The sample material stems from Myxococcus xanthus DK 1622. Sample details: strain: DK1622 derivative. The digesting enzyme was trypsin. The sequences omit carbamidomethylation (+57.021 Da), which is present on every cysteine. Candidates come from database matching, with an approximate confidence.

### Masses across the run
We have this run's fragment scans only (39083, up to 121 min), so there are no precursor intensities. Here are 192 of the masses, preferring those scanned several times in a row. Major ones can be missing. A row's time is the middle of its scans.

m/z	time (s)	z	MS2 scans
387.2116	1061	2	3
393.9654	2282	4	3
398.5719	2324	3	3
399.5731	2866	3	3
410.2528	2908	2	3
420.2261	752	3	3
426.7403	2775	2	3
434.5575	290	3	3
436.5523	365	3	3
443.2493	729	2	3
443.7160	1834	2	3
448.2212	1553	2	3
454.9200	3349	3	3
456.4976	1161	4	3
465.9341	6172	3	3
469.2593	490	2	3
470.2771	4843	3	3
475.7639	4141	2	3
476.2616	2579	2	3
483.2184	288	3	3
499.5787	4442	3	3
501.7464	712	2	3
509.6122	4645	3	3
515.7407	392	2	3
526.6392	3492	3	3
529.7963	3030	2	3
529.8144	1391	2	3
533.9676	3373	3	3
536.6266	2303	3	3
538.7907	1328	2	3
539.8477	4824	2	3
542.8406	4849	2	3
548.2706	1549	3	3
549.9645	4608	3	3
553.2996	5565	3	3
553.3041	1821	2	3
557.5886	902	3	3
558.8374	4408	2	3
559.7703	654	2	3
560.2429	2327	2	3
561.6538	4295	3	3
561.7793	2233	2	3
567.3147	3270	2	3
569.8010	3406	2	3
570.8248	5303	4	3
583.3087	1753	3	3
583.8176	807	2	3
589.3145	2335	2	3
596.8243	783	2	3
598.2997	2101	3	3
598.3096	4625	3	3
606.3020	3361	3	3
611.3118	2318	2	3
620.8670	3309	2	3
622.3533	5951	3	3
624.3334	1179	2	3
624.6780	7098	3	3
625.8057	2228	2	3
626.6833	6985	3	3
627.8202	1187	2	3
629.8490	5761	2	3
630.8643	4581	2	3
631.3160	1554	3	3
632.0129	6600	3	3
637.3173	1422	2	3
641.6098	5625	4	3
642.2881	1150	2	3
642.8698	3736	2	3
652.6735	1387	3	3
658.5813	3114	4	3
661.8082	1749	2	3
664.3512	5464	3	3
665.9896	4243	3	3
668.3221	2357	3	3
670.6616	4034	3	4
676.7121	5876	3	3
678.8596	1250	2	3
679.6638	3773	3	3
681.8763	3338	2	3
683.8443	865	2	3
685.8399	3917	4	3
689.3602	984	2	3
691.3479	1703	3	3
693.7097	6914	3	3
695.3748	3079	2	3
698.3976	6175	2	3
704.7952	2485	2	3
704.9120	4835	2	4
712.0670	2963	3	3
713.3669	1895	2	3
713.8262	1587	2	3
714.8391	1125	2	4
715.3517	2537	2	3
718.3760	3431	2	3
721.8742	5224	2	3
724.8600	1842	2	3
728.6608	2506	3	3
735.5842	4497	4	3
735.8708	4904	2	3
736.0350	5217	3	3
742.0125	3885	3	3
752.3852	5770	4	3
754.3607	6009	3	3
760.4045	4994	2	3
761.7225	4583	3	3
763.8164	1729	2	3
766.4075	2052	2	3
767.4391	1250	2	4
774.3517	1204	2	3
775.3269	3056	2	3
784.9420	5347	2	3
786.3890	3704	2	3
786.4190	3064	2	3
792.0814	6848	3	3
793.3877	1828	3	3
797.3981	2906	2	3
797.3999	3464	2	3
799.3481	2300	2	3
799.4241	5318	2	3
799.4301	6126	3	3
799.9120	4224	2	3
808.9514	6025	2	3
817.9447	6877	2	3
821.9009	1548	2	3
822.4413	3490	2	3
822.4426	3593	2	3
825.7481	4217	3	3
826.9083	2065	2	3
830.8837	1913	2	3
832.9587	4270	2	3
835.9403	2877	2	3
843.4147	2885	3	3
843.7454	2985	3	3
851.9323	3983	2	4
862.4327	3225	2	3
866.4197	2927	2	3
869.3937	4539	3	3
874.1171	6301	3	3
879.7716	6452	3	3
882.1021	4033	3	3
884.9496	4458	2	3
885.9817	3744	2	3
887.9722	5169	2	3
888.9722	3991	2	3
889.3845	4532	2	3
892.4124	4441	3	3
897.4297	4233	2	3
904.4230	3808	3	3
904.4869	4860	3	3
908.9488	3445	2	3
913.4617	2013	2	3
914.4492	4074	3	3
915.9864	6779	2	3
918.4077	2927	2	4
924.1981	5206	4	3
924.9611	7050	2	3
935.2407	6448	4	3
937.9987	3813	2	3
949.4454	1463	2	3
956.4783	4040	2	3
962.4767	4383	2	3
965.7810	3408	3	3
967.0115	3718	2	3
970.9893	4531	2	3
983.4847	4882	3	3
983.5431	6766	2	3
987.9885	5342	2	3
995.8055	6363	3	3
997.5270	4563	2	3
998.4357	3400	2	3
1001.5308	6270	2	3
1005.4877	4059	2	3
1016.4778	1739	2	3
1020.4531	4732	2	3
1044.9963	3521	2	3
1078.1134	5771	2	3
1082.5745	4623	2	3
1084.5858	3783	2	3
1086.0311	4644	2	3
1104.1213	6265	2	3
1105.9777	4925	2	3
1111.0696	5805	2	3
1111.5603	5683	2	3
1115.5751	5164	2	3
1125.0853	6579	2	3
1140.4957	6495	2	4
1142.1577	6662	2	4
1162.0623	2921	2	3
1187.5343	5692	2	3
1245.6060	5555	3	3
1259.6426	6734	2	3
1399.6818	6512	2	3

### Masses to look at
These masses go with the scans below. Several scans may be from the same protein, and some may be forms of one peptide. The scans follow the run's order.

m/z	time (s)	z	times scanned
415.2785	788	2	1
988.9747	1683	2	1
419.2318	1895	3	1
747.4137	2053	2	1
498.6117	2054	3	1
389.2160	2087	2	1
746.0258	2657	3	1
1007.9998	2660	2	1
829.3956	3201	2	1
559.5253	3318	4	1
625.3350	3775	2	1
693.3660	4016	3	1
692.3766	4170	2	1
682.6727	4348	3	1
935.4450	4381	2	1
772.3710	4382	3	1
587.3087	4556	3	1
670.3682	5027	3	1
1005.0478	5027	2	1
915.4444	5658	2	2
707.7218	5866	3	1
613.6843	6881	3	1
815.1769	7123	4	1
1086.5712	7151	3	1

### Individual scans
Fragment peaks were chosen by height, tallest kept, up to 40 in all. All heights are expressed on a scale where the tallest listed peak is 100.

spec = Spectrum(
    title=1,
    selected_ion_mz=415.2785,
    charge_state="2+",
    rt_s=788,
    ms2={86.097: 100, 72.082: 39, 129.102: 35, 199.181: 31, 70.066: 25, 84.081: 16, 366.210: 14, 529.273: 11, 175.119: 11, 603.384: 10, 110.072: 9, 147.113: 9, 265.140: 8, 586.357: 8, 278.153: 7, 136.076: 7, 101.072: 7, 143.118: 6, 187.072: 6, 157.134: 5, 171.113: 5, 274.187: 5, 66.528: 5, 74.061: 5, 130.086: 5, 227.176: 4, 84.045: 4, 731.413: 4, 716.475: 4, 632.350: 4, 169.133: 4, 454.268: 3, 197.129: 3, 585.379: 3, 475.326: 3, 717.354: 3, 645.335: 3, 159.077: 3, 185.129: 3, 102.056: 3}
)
Best hit: LIQSLKK
How sure: 99%
Labelled peaks:
86.10,immonium L/I
129.10,y1-H2O
199.18,a2
84.08,immonium K-NH3
603.38,y5
147.11,y1
586.36,y5-NH3
101.07,immonium Q
130.09,y1-NH3
227.18,b2
84.05,immonium Q-NH3
716.48,y6
585.38,y5-H2O
475.33,y4

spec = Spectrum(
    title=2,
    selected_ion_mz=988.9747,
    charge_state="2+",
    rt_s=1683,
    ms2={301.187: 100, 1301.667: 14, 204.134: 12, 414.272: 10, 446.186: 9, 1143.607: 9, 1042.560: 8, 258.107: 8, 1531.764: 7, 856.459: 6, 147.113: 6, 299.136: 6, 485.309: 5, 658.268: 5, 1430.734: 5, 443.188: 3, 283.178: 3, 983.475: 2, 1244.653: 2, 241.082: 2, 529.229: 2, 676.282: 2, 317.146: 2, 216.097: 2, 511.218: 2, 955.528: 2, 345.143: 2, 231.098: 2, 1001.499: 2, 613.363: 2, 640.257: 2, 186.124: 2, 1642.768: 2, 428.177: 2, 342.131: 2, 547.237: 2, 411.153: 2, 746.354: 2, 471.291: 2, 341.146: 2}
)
Best hit: TSQETEGTTSVNEQALPGK
How sure: 99%
Labelled peaks:
301.19,y3
1301.67,y13
204.13,y2
414.27,y4
446.19,b4
1143.61,y11
1042.56,y10
258.11,int QE
1531.76,y15
856.46,y8
147.11,y1
299.14,b3-H2O
485.31,y5
658.27,b6-H2O
1430.73,y14
443.19,int NEQA
283.18,y3-H2O
1244.65,y12
529.23,b5-H2O
676.28,b6
317.15,b3
216.10,int SQ
955.53,y9
345.14,int SQE
231.10,int ET
613.36,y6
186.12,y2-H2O
1642.77,y16-H2O
428.18,b4-H2O
547.24,b5

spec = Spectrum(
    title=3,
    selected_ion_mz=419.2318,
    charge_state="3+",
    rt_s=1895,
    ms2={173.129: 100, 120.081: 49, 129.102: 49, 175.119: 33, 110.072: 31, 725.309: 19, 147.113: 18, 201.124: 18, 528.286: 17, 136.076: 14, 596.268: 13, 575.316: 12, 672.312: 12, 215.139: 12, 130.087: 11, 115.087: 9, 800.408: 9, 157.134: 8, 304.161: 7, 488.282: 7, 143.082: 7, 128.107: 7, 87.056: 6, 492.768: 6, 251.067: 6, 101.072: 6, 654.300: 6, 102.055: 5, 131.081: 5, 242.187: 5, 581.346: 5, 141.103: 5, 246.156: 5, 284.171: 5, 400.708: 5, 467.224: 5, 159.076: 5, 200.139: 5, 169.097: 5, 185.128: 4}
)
Best hit: SIAALKDAMAHK
How sure: 99%
Labelled peaks:
173.13,a2
129.10,y1-H2O
110.07,immonium H
147.11,y1
201.12,b2
528.29,y10++
672.31,y6
130.09,y1-NH3
115.09,int AA-CO
800.41,y7
157.13,int IA-CO
143.08,int AA
492.77,y9++
654.30,y6-H2O
242.19,int LK
284.17,y2
400.71,y7++
185.13,int IA

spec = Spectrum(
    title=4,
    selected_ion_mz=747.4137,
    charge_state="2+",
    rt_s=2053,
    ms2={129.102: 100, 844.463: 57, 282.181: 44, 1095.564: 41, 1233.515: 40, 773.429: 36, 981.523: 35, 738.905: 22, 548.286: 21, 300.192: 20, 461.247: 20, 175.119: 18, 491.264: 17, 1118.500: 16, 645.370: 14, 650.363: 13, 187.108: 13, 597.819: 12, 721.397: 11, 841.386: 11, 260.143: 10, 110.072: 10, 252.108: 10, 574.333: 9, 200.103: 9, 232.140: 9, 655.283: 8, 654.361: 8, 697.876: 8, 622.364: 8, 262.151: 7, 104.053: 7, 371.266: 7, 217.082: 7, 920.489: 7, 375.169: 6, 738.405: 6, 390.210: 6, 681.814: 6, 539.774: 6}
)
Best hit: VSLVNHAQAIAQSR
How sure: 99%
Labelled peaks:
844.46,y8
282.18,b3-H2O
1095.56,y10
773.43,y7
981.52,y9
738.91,precursor-NH3++
548.29,y10++
300.19,b3
461.25,y4
175.12,y1
491.26,y9++
645.37,y6
650.36,b6
187.11,b2
597.82,y11++
721.40,b7
110.07,immonium H
252.11,int NH
574.33,y5
200.10,int AQ
654.36,y12++
697.88,y13++
622.36,a6
262.15,y2
920.49,b9
738.41,precursor-H2O++
390.21,y3
539.77,y10-NH3++
Probable co-eluting peptide: MKDGGYSVYMEGR (2+, m/z 746.83): y2 232.14, b2 260.14, b3 375.17, y5 655.28, y7 841.39, y10 1118.50, y11 1233.52

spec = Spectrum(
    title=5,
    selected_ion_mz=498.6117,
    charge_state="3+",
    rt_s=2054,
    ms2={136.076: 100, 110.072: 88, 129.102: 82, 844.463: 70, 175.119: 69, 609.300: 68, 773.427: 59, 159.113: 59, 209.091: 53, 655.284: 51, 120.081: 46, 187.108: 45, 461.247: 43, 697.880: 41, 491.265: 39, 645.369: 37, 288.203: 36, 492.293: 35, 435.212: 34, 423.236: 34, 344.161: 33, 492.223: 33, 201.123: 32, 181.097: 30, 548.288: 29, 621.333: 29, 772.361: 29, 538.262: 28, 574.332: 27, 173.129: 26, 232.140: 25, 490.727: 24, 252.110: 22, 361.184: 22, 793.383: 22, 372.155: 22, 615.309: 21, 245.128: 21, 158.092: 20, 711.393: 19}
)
The same neutral mass as scan 4, in a different charge state and at about the same time. Recurring here: that scan's y4, y5, y6, y7, y8, y9++, y10++ and y13++.
Best hit: VSLVNHAQAIAQSR
How sure: 99%
Labelled peaks:
110.07,immonium H
844.46,y8
175.12,y1
773.43,y7
159.11,a2
187.11,b2
461.25,y4
697.88,y13++
491.27,y9++
645.37,y6
201.12,int SL
548.29,y10++
574.33,y5
173.13,int SL-CO
252.11,int NH
245.13,y2-NH3
158.09,y1-NH3

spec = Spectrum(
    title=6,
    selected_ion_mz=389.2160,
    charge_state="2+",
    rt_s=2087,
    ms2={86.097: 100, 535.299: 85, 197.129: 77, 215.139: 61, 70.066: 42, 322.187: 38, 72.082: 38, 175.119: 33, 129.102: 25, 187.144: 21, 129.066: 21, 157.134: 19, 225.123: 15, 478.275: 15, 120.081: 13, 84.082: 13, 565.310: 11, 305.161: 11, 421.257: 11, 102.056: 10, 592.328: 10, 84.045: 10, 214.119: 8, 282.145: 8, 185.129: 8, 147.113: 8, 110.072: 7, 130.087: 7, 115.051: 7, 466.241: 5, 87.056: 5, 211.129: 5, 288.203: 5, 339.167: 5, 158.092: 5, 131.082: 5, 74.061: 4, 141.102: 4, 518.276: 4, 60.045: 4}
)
Best hit: EIGGVFR
How sure: 99%
Labelled peaks:
86.10,immonium L/I
535.30,y5
215.14,a2
322.19,y2
72.08,immonium V
175.12,y1
225.12,b2-H2O
478.28,y4
120.08,immonium F
305.16,y2-NH3
421.26,y3
102.06,a1
84.05,immonium E-H2O
214.12,int GGV
282.15,b3-H2O
115.05,int GG
87.06,int GG-CO
339.17,b4-H2O
158.09,y1-NH3
518.28,y5-NH3

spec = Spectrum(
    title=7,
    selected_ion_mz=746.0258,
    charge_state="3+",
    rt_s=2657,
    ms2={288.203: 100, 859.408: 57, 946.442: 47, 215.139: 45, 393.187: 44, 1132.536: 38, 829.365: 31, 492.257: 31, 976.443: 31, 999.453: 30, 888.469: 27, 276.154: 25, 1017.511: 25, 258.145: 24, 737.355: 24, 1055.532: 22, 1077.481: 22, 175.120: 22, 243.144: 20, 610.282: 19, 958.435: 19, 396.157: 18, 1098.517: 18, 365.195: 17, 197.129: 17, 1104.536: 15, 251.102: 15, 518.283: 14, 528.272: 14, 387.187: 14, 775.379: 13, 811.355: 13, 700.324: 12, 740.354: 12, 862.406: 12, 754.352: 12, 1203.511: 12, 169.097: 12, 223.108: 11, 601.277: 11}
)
Best hit: ELGERDEFKN[Deamidated]EIQEIEEK
How sure: 99%
Labelled peaks:
215.14,a2
1132.54,y9
829.37,b7
976.44,b8
888.47,y7
276.15,y2
1017.51,y8
258.15,y2-H2O
610.28,b10++
958.44,b8-H2O
1104.54,b9
518.28,y4
387.19,y3-H2O
775.38,y6
811.36,b7-H2O
700.32,b6
740.35,precursor-NH3+++
601.28,b10-H2O++

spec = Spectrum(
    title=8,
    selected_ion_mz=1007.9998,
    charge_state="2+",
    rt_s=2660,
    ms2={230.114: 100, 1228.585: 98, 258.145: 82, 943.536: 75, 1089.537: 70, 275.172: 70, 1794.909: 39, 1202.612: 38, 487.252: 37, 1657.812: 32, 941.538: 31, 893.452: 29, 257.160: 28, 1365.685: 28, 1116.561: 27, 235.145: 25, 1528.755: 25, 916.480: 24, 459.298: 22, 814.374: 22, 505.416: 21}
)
Best hit: TQKEYYLNEQMQAIQK
How sure: 99%
Labelled peaks:
230.11,b2
258.15,y2-NH3
1089.54,y9
275.17,y2
1202.61,y10
487.25,b4
1657.81,y13
893.45,y14++
257.16,y2-H2O
1365.69,y11
1528.76,y12
459.30,y4
814.37,b13++

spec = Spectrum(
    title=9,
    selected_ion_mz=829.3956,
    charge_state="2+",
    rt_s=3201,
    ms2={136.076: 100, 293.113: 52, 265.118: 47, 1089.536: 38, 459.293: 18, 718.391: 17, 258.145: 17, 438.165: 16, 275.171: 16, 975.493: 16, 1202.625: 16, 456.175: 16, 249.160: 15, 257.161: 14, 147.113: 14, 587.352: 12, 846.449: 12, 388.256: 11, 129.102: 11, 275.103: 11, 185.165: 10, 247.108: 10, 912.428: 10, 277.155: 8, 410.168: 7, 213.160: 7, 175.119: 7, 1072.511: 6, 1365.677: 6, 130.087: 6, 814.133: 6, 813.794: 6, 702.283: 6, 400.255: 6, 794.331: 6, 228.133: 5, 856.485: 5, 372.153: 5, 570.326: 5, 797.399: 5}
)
Against scan 8, the neutral mass is about 357.21 Da lighter. The peaks in common include scan 8's y2, y4, y9, y10 and y11.
Best hit: EYYLNEQMQAIQK
How sure: 99%
Labelled peaks:
136.08,immonium Y
293.11,b2
265.12,a2
1089.54,y9
459.29,y4
718.39,y6
258.15,y2-NH3
438.17,b3-H2O
275.17,y2
975.49,y8
1202.63,y10
456.18,b3
249.16,int YL-CO
257.16,y2-H2O
147.11,y1
587.35,y5
846.45,y7
388.26,y3
129.10,y1-H2O
275.10,b2-H2O
277.16,int YL
1072.51,y9-NH3
1365.68,y11
130.09,y1-NH3
794.33,b6-H2O
228.13,int LN
372.15,int NEQ
570.33,y5-NH3

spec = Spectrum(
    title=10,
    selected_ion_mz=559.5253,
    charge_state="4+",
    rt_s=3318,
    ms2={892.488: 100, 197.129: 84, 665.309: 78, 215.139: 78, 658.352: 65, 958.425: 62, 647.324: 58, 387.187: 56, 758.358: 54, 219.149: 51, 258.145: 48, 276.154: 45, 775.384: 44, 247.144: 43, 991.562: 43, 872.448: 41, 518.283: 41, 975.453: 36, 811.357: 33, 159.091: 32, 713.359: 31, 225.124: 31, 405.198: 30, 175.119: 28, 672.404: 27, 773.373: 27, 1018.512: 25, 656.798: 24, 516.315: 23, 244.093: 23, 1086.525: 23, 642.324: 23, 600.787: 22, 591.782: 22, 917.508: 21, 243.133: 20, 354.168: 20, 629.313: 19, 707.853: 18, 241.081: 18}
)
Compared with scan 7, the neutral mass is about 0.98 Da lighter. Shared peaks include that scan's y2, y4 and y6.
Best hit: ELGERDEFKNEIQEIEEK
How sure: 90%
Labelled peaks:
665.31,b11-H2O++
215.14,a2
958.43,b8-H2O
647.32,y5
387.19,y3-H2O
758.36,y6-NH3
258.15,y2-H2O
276.15,y2
775.38,y6
518.28,y4
811.36,b7-H2O
225.12,b2-H2O
405.20,y3
244.09,int NE
1086.53,b9-H2O
600.79,b10-H2O++
243.13,b2
629.31,y5-H2O

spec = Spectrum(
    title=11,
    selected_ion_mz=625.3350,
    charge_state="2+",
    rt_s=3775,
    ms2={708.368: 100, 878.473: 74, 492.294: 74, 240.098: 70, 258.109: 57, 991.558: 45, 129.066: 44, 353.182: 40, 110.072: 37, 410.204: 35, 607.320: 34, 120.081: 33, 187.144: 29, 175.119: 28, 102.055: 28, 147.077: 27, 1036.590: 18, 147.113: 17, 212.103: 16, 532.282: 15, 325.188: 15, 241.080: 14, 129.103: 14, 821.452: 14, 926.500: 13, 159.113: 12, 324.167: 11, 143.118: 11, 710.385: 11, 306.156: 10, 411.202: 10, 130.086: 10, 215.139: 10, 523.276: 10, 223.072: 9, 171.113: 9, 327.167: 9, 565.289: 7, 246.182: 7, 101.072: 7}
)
Best hit: EQLGITDGFIR isolated at M+1
How sure: 90%
Lower-ranked matches: SVHSVFEAFVK (prob. 5%)
Labelled peaks, assuming the first:
708.37,y6
878.47,y8
492.29,y4
240.10,b2-H2O
258.11,b2
991.56,y9
353.18,b3-H2O
410.20,b4-H2O
607.32,y5
120.08,immonium F
187.14,int IT-CO
175.12,y1
102.06,a1
241.08,b2-NH3
821.45,y7
143.12,int LG-CO
215.14,int IT
171.11,int LG
101.07,immonium Q

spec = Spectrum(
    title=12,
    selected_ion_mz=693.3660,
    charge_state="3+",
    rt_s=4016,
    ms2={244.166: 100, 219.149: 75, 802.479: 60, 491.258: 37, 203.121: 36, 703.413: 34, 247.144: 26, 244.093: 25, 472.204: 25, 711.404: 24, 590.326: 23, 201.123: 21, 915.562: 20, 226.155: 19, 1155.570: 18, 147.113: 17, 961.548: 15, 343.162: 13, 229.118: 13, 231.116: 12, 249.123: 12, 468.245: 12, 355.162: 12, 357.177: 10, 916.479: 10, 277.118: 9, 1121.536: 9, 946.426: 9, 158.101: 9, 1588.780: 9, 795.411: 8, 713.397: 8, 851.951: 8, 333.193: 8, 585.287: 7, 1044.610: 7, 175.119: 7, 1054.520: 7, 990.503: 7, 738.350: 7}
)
Best hit: VFENYDIHVHLPEGAIPK
How sure: 90%
Labelled peaks:
244.17,y2
219.15,a2
247.14,b2
711.40,y7
226.16,y2-H2O
147.11,y1
961.55,y9
468.25,int PEGAI
355.16,int PEGA
916.48,y16++
713.40,y13++
851.95,y15++
Probable co-eluting peptide: DLNEIVLVGGTTR (2+, m/z 693.88): y1 175.12, b2 229.12, b3 343.16, b4 472.20, y5 491.26, b5 585.29, y6 590.33, y7 703.41, y8 802.48, y9 915.56, y10 1044.61

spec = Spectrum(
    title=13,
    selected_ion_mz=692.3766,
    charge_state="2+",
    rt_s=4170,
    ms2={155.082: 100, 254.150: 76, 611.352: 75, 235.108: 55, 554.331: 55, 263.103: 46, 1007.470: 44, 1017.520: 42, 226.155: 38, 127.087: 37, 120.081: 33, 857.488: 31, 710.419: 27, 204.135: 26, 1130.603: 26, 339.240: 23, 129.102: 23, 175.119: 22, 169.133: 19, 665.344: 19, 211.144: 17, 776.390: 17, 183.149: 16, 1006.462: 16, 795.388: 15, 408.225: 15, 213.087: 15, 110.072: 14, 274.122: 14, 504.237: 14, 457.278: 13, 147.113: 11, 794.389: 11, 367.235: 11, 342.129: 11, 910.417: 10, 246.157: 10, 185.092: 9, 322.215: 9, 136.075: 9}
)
Best hit: GPVLCFVGPPGVGK
How sure: 99%
Labelled peaks:
155.08,b2
254.15,b3
611.35,y7
554.33,y6
1017.52,y10
226.16,a3
127.09,a2
120.08,immonium F
857.49,y9
710.42,y8
204.14,y2
1130.60,y11
339.24,a4
129.10,y1-H2O
408.23,int PPGVG
274.12,int LC
457.28,y5
147.11,y1
367.24,b4

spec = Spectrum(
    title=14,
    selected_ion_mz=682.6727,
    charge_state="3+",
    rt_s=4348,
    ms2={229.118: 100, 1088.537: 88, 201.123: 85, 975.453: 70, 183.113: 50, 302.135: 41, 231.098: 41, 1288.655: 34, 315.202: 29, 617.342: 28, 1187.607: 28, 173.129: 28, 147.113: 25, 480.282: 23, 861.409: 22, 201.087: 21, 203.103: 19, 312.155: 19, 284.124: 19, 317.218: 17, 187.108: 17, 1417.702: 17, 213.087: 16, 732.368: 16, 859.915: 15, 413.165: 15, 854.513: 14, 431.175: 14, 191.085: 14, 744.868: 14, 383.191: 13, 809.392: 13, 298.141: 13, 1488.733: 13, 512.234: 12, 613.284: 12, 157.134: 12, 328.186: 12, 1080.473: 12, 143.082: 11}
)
Best hit: LDVTEAETVLNEDHYGLK
How sure: 99%
Labelled peaks:
229.12,b2
1088.54,y9
201.12,a2
975.45,y8
302.14,int TEA
231.10,int TE
1288.66,y11
617.34,y5
1187.61,y10
147.11,y1
480.28,y4
861.41,y7
201.09,int EA
203.10,int TE-CO
284.12,int TEA-H2O
317.22,y3
1417.70,y12
213.09,int TE-H2O
732.37,y6
859.92,y15++
431.18,int TEAE
744.87,y13++
809.39,y14++
1488.73,y13
328.19,b3

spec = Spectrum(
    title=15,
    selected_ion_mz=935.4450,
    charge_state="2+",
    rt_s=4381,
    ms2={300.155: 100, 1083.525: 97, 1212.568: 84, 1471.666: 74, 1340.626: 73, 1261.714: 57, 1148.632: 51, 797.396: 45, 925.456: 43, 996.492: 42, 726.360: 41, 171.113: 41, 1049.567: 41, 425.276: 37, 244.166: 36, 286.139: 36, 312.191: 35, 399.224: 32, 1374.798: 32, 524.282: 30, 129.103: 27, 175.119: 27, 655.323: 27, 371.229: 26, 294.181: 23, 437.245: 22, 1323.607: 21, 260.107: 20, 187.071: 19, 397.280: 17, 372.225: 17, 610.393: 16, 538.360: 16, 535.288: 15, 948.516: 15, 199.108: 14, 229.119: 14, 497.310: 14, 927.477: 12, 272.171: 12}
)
Best hit: LGEVMQESAQAAMSYVR
How sure: 99%
Labelled peaks:
300.16,b3
1083.53,y10
1212.57,y11
1471.67,y13
1340.63,y12
797.40,y7
925.46,y8
996.49,y9
726.36,y6
171.11,b2
286.14,int GEV
399.22,b4
524.28,y4
175.12,y1
655.32,y5
371.23,a4
1323.61,y12-NH3
260.11,int MQ
187.07,int GE
229.12,int EV
Probable co-eluting peptide: GKPTLIIVTTQIAYGAPK (2+, m/z 936.05): y2 244.17, y4 372.23, b5 497.31, y5 535.29, b6 610.39, y9 948.52, y10 1049.57, y11 1148.63, y12 1261.71, y13 1374.80

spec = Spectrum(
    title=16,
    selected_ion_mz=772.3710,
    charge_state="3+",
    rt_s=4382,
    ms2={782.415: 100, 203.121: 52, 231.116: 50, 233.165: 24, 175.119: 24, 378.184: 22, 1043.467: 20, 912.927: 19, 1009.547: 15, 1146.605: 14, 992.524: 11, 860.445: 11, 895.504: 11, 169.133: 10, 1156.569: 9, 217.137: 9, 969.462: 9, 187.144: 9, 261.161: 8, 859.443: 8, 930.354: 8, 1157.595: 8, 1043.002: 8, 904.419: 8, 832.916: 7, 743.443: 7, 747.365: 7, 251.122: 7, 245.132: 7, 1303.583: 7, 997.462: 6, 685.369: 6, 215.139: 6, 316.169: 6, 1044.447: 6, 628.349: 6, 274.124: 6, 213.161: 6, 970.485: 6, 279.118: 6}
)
Best hit: VMFICTANTMHNIPGPLQDR
How sure: 90%
Labelled peaks:
782.42,y7
203.12,a2
231.12,b2
233.17,int FI-CO
175.12,y1
378.18,b3
912.93,y16++
1009.55,y9
1146.61,y10
992.52,y9-NH3
895.50,y8
969.46,y17++
261.16,int FI
1043.00,y18++
904.42,y16-NH3++
832.92,y15++
251.12,int MF-CO
685.37,y6
628.35,y5
274.12,int IC
279.12,int MF

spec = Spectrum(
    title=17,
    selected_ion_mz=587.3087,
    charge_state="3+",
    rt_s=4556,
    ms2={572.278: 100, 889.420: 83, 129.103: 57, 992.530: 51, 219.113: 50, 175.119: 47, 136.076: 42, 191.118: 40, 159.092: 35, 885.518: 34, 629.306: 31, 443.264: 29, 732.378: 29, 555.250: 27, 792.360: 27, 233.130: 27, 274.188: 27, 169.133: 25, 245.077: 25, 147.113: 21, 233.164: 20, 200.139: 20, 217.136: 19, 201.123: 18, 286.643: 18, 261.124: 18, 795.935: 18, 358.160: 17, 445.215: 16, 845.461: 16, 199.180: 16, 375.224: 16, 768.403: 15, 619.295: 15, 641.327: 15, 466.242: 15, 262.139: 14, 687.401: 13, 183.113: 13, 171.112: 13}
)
Best hit: KAGSNNPVFLLDEIDK
How sure: 90%
Labelled peaks:
572.28,b6
129.10,y1-H2O
992.53,y8
732.38,y6
555.25,b6-NH3
147.11,y1
200.14,b2
286.64,b6++
358.16,int LDE
845.46,y7
375.22,y3
768.40,b8
619.30,y5
262.14,y2
183.11,b2-NH3

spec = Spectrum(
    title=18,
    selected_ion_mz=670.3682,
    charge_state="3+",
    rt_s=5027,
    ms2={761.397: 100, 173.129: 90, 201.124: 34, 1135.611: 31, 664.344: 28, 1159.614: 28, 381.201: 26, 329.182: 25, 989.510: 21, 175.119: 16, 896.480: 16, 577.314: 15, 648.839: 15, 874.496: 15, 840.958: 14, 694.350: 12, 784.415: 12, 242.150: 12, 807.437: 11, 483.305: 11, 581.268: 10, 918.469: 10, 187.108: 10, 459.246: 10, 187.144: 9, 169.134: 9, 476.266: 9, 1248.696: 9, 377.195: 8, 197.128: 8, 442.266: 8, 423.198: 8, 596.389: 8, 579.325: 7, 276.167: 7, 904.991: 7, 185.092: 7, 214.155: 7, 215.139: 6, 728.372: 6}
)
Best hit: SLQLLSAHGIDIPSTVMAR
How sure: 99%
Labelled peaks:
761.40,y7
173.13,a2
201.12,b2
1135.61,b11
664.34,y6
1159.61,y11
381.20,y7++
329.18,b3
989.51,y9
175.12,y1
896.48,y17-NH3++
577.31,y5
648.84,y12++
840.96,y16++
784.42,y15++
242.15,int LQ
476.27,y4
1248.70,b12
377.20,y3
442.27,b4
423.20,int HGID
904.99,y17++
185.09,int PS
214.16,int LQ-CO

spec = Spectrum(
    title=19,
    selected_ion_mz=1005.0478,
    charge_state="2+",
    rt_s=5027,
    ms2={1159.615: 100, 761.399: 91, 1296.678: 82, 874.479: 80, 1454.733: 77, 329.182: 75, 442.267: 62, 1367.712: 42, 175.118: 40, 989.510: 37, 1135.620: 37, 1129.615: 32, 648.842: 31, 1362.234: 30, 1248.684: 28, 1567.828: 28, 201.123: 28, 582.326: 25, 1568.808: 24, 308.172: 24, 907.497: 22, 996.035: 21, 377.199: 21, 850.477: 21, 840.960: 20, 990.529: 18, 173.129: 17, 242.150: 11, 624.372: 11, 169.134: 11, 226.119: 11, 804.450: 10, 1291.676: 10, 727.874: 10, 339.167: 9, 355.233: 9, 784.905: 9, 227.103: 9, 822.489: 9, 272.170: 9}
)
The same neutral mass as scan 18, in a different charge state and at about the same time. Shared peaks include that scan's b12, y1, y3, y7, y9, y11, y12++ and y16++.
Best hit: SLQLLSAHGIDIPSTVMAR
How sure: 99%
Labelled peaks:
1159.62,y11
761.40,y7
1296.68,y12
874.48,y8
1454.73,y14
329.18,b3
442.27,b4
1367.71,y13
175.12,y1
989.51,y9
1135.62,b11
648.84,y12++
1248.68,b12
1567.83,y15
201.12,b2
308.17,int HGI
907.50,b9
996.04,precursor-H2O++
377.20,y3
850.48,b8
840.96,y16++
173.13,a2
242.15,int LQ
624.37,b6-H2O
727.87,y14++
355.23,int LQL
822.49,a8

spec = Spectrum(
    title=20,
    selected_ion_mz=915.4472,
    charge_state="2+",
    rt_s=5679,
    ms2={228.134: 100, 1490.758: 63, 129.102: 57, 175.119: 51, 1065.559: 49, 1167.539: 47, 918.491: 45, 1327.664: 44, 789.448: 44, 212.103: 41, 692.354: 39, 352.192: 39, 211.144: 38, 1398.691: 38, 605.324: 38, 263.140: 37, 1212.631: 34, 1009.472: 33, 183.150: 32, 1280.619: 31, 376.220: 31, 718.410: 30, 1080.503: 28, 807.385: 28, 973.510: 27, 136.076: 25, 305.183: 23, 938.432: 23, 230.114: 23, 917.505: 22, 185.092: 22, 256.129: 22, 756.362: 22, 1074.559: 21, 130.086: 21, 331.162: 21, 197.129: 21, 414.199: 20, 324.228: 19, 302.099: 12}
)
Best hit: GTATTADFFEALTQATGK
How sure: 99%
Labelled peaks:
129.10,y1-H2O
1065.56,y10
918.49,y9
1327.66,y12
789.45,y8
212.10,b3-H2O
1398.69,y13
605.32,y6
1212.63,y11
376.22,y4
718.41,y7
305.18,y3
230.11,b3
130.09,y1-NH3
331.16,b4
414.20,b5-H2O

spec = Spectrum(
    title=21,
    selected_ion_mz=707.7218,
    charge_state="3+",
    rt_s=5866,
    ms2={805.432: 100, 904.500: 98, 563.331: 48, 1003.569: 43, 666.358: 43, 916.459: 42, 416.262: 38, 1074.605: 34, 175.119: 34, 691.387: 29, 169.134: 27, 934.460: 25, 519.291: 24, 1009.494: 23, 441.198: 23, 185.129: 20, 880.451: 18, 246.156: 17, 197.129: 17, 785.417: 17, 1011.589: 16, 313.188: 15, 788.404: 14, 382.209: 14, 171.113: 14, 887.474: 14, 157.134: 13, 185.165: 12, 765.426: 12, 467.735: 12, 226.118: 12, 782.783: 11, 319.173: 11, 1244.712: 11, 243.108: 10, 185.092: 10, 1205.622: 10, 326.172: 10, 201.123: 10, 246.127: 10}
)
Best hit: IAQSISNYGLAVVNQFGLAR
How sure: 99%
Labelled peaks:
805.43,y7
904.50,y8
563.33,y5
1003.57,y9
916.46,b9-H2O
416.26,y4
1074.61,y10
175.12,y1
691.39,y6
934.46,b9
185.13,b2
246.16,y2
313.19,b3
788.40,y7-NH3
382.21,b4-H2O
171.11,int GL
887.47,y8-NH3
157.13,a2
1244.71,y12
243.11,int NQ
201.12,int SI

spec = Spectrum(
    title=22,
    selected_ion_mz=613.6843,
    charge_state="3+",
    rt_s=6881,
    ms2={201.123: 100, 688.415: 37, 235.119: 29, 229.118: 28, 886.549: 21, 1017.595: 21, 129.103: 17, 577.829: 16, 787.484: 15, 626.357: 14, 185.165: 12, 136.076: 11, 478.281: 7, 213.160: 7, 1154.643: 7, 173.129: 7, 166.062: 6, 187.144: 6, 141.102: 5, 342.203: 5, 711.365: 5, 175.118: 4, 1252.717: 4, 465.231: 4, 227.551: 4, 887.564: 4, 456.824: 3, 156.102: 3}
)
Best hit: DIIVFPHMVVPLFVGR
How sure: 99%
Labelled peaks:
201.12,a2
688.42,y6
235.12,int PH
229.12,b2
886.55,y8
1017.60,y9
577.83,y10++
787.48,y7
626.36,y11++
185.17,int IV-CO
478.28,y4
213.16,int IV
1154.64,y10
342.20,b3
175.12,y1
465.23,int PHMV

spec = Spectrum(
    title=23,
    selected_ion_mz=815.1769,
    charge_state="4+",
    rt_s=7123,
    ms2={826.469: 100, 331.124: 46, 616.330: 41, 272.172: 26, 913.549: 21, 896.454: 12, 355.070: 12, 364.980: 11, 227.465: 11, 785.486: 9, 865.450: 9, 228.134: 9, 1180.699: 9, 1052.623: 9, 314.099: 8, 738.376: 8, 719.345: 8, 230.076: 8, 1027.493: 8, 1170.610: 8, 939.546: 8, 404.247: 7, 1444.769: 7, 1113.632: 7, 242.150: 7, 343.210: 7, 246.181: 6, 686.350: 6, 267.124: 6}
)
Best hit: TNDPTPDDIFHFGTLGHVIQLLPLPDGTVK
How sure: 90%
Labelled peaks:
826.47,y8
331.12,b3
616.33,y6
1180.70,y11
1052.62,y10
314.10,b3-NH3
230.08,int ND
939.55,y9
404.25,y4
242.15,int IQ
246.18,y2

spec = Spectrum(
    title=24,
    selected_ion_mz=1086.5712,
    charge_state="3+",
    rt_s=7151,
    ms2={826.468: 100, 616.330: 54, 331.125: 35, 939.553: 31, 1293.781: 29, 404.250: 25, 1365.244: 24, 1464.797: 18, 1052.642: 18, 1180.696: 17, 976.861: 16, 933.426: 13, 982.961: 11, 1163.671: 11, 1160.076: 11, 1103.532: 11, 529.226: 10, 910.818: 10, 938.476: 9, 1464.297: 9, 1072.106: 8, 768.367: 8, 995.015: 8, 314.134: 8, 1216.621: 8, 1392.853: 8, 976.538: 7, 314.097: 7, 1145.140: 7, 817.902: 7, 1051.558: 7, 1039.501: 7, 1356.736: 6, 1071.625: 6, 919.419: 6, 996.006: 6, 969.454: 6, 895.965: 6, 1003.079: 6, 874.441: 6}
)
Same neutral mass as scan 23, in a different charge state and at about the same time. Shared peaks include that scan's b3, y4, y6, y8, y9, y10 and y11.
Best hit: TNDPTPDDIFHFGTLGHVIQLLPLPDGTVK
How sure: 90%
Labelled peaks:
826.47,y8
616.33,y6
331.13,b3
939.55,y9
1293.78,y12
404.25,y4
1365.24,y25++
1464.80,y27++ M+1
1052.64,y10
1180.70,y11
933.43,b17++
982.96,b18++
1163.67,y11-NH3
1160.08,b21++
1103.53,b20++
529.23,b5
1464.30,y27++
314.13,int DPT
1216.62,b22++
1392.85,y13
314.10,b3-NH3
1145.14,y21++
1039.50,b19++
1356.74,y25-NH3++
1003.08,y19++

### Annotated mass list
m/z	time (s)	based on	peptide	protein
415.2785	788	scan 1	LIQSLKK	lon1
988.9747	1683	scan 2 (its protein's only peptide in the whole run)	TSQETEGTTSVNEQALPGK	GlsB/YeaQ/YmgE family stress response membrane protein (Q1CZT9) (rests on one peptide)
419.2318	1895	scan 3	SIAALKDAMAHK	lon1
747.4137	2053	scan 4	VSLVNHAQAIAQSR	Alpha-L-glutamate ligases, RimK family (Q1D7V4)
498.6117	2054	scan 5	VSLVNHAQAIAQSR	Alpha-L-glutamate ligases, RimK family (Q1D7V4)
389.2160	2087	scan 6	EIGGVFR	lon1
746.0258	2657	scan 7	ELGERDEFKN[Deamidated]EIQEIEEK	lon1
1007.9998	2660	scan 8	TQKEYYLNEQMQAIQK	lon1
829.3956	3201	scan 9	EYYLNEQMQAIQK	lon1
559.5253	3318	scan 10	ELGERDEFKNEIQEIEEK	lon1
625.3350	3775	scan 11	EQLGITDGFIR isolated at M+1	Cys/Met metabolism PLP-dependent enzyme (Q1DAQ9)
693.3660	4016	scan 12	VFENYDIHVHLPEGAIPK	lon1
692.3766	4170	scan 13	GPVLCFVGPPGVGK	lon1
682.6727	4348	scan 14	LDVTEAETVLNEDHYGLK	lon1
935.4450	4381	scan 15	LGEVMQESAQAAMSYVR	lon1
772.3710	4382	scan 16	VMFICTANTMHNIPGPLQDR	lon1
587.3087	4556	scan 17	KAGSNNPVFLLDEIDK	lon1
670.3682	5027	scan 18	SLQLLSAHGIDIPSTVMAR	Alpha-L-glutamate ligases, RimK family (Q1D7V4)
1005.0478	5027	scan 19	SLQLLSAHGIDIPSTVMAR	Alpha-L-glutamate ligases, RimK family (Q1D7V4)
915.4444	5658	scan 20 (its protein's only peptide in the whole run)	GTATTADFFEALTQATGK	Aminopeptidase (Q1CZQ6) (rests on one peptide)
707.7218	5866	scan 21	IAQSISNYGLAVVNQFGLAR	Alpha-L-glutamate ligases, RimK family (Q1D7V4)
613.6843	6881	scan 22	DIIVFPHMVVPLFVGR	lon1
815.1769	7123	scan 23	TNDPTPDDIFHFGTLGHVIQLLPLPDGTVK	lon1
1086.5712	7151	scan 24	TNDPTPDDIFHFGTLGHVIQLLPLPDGTVK	lon1

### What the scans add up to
- Scans 1, 3, 6, 7, 8, 9, 10, 12, 13, 14, 15, 16, 17, 22, 23 and 24: 14 peptides of Lon protease 1 (lon1, P36773). These scans cover residues 25-40, 43-54, 72-101, 236-269, 323-340, 361-374, 418-439, 478-497, 560-566, 642-658 and 670-687 of its 817 residues.
- Scans 4, 5, 18, 19 and 21: 3 peptides of Alpha-L-glutamate ligases, RimK family (MXAN_3061, Q1D7V4). These scans cover residues 65-98 and 103-121 of its 333 residues.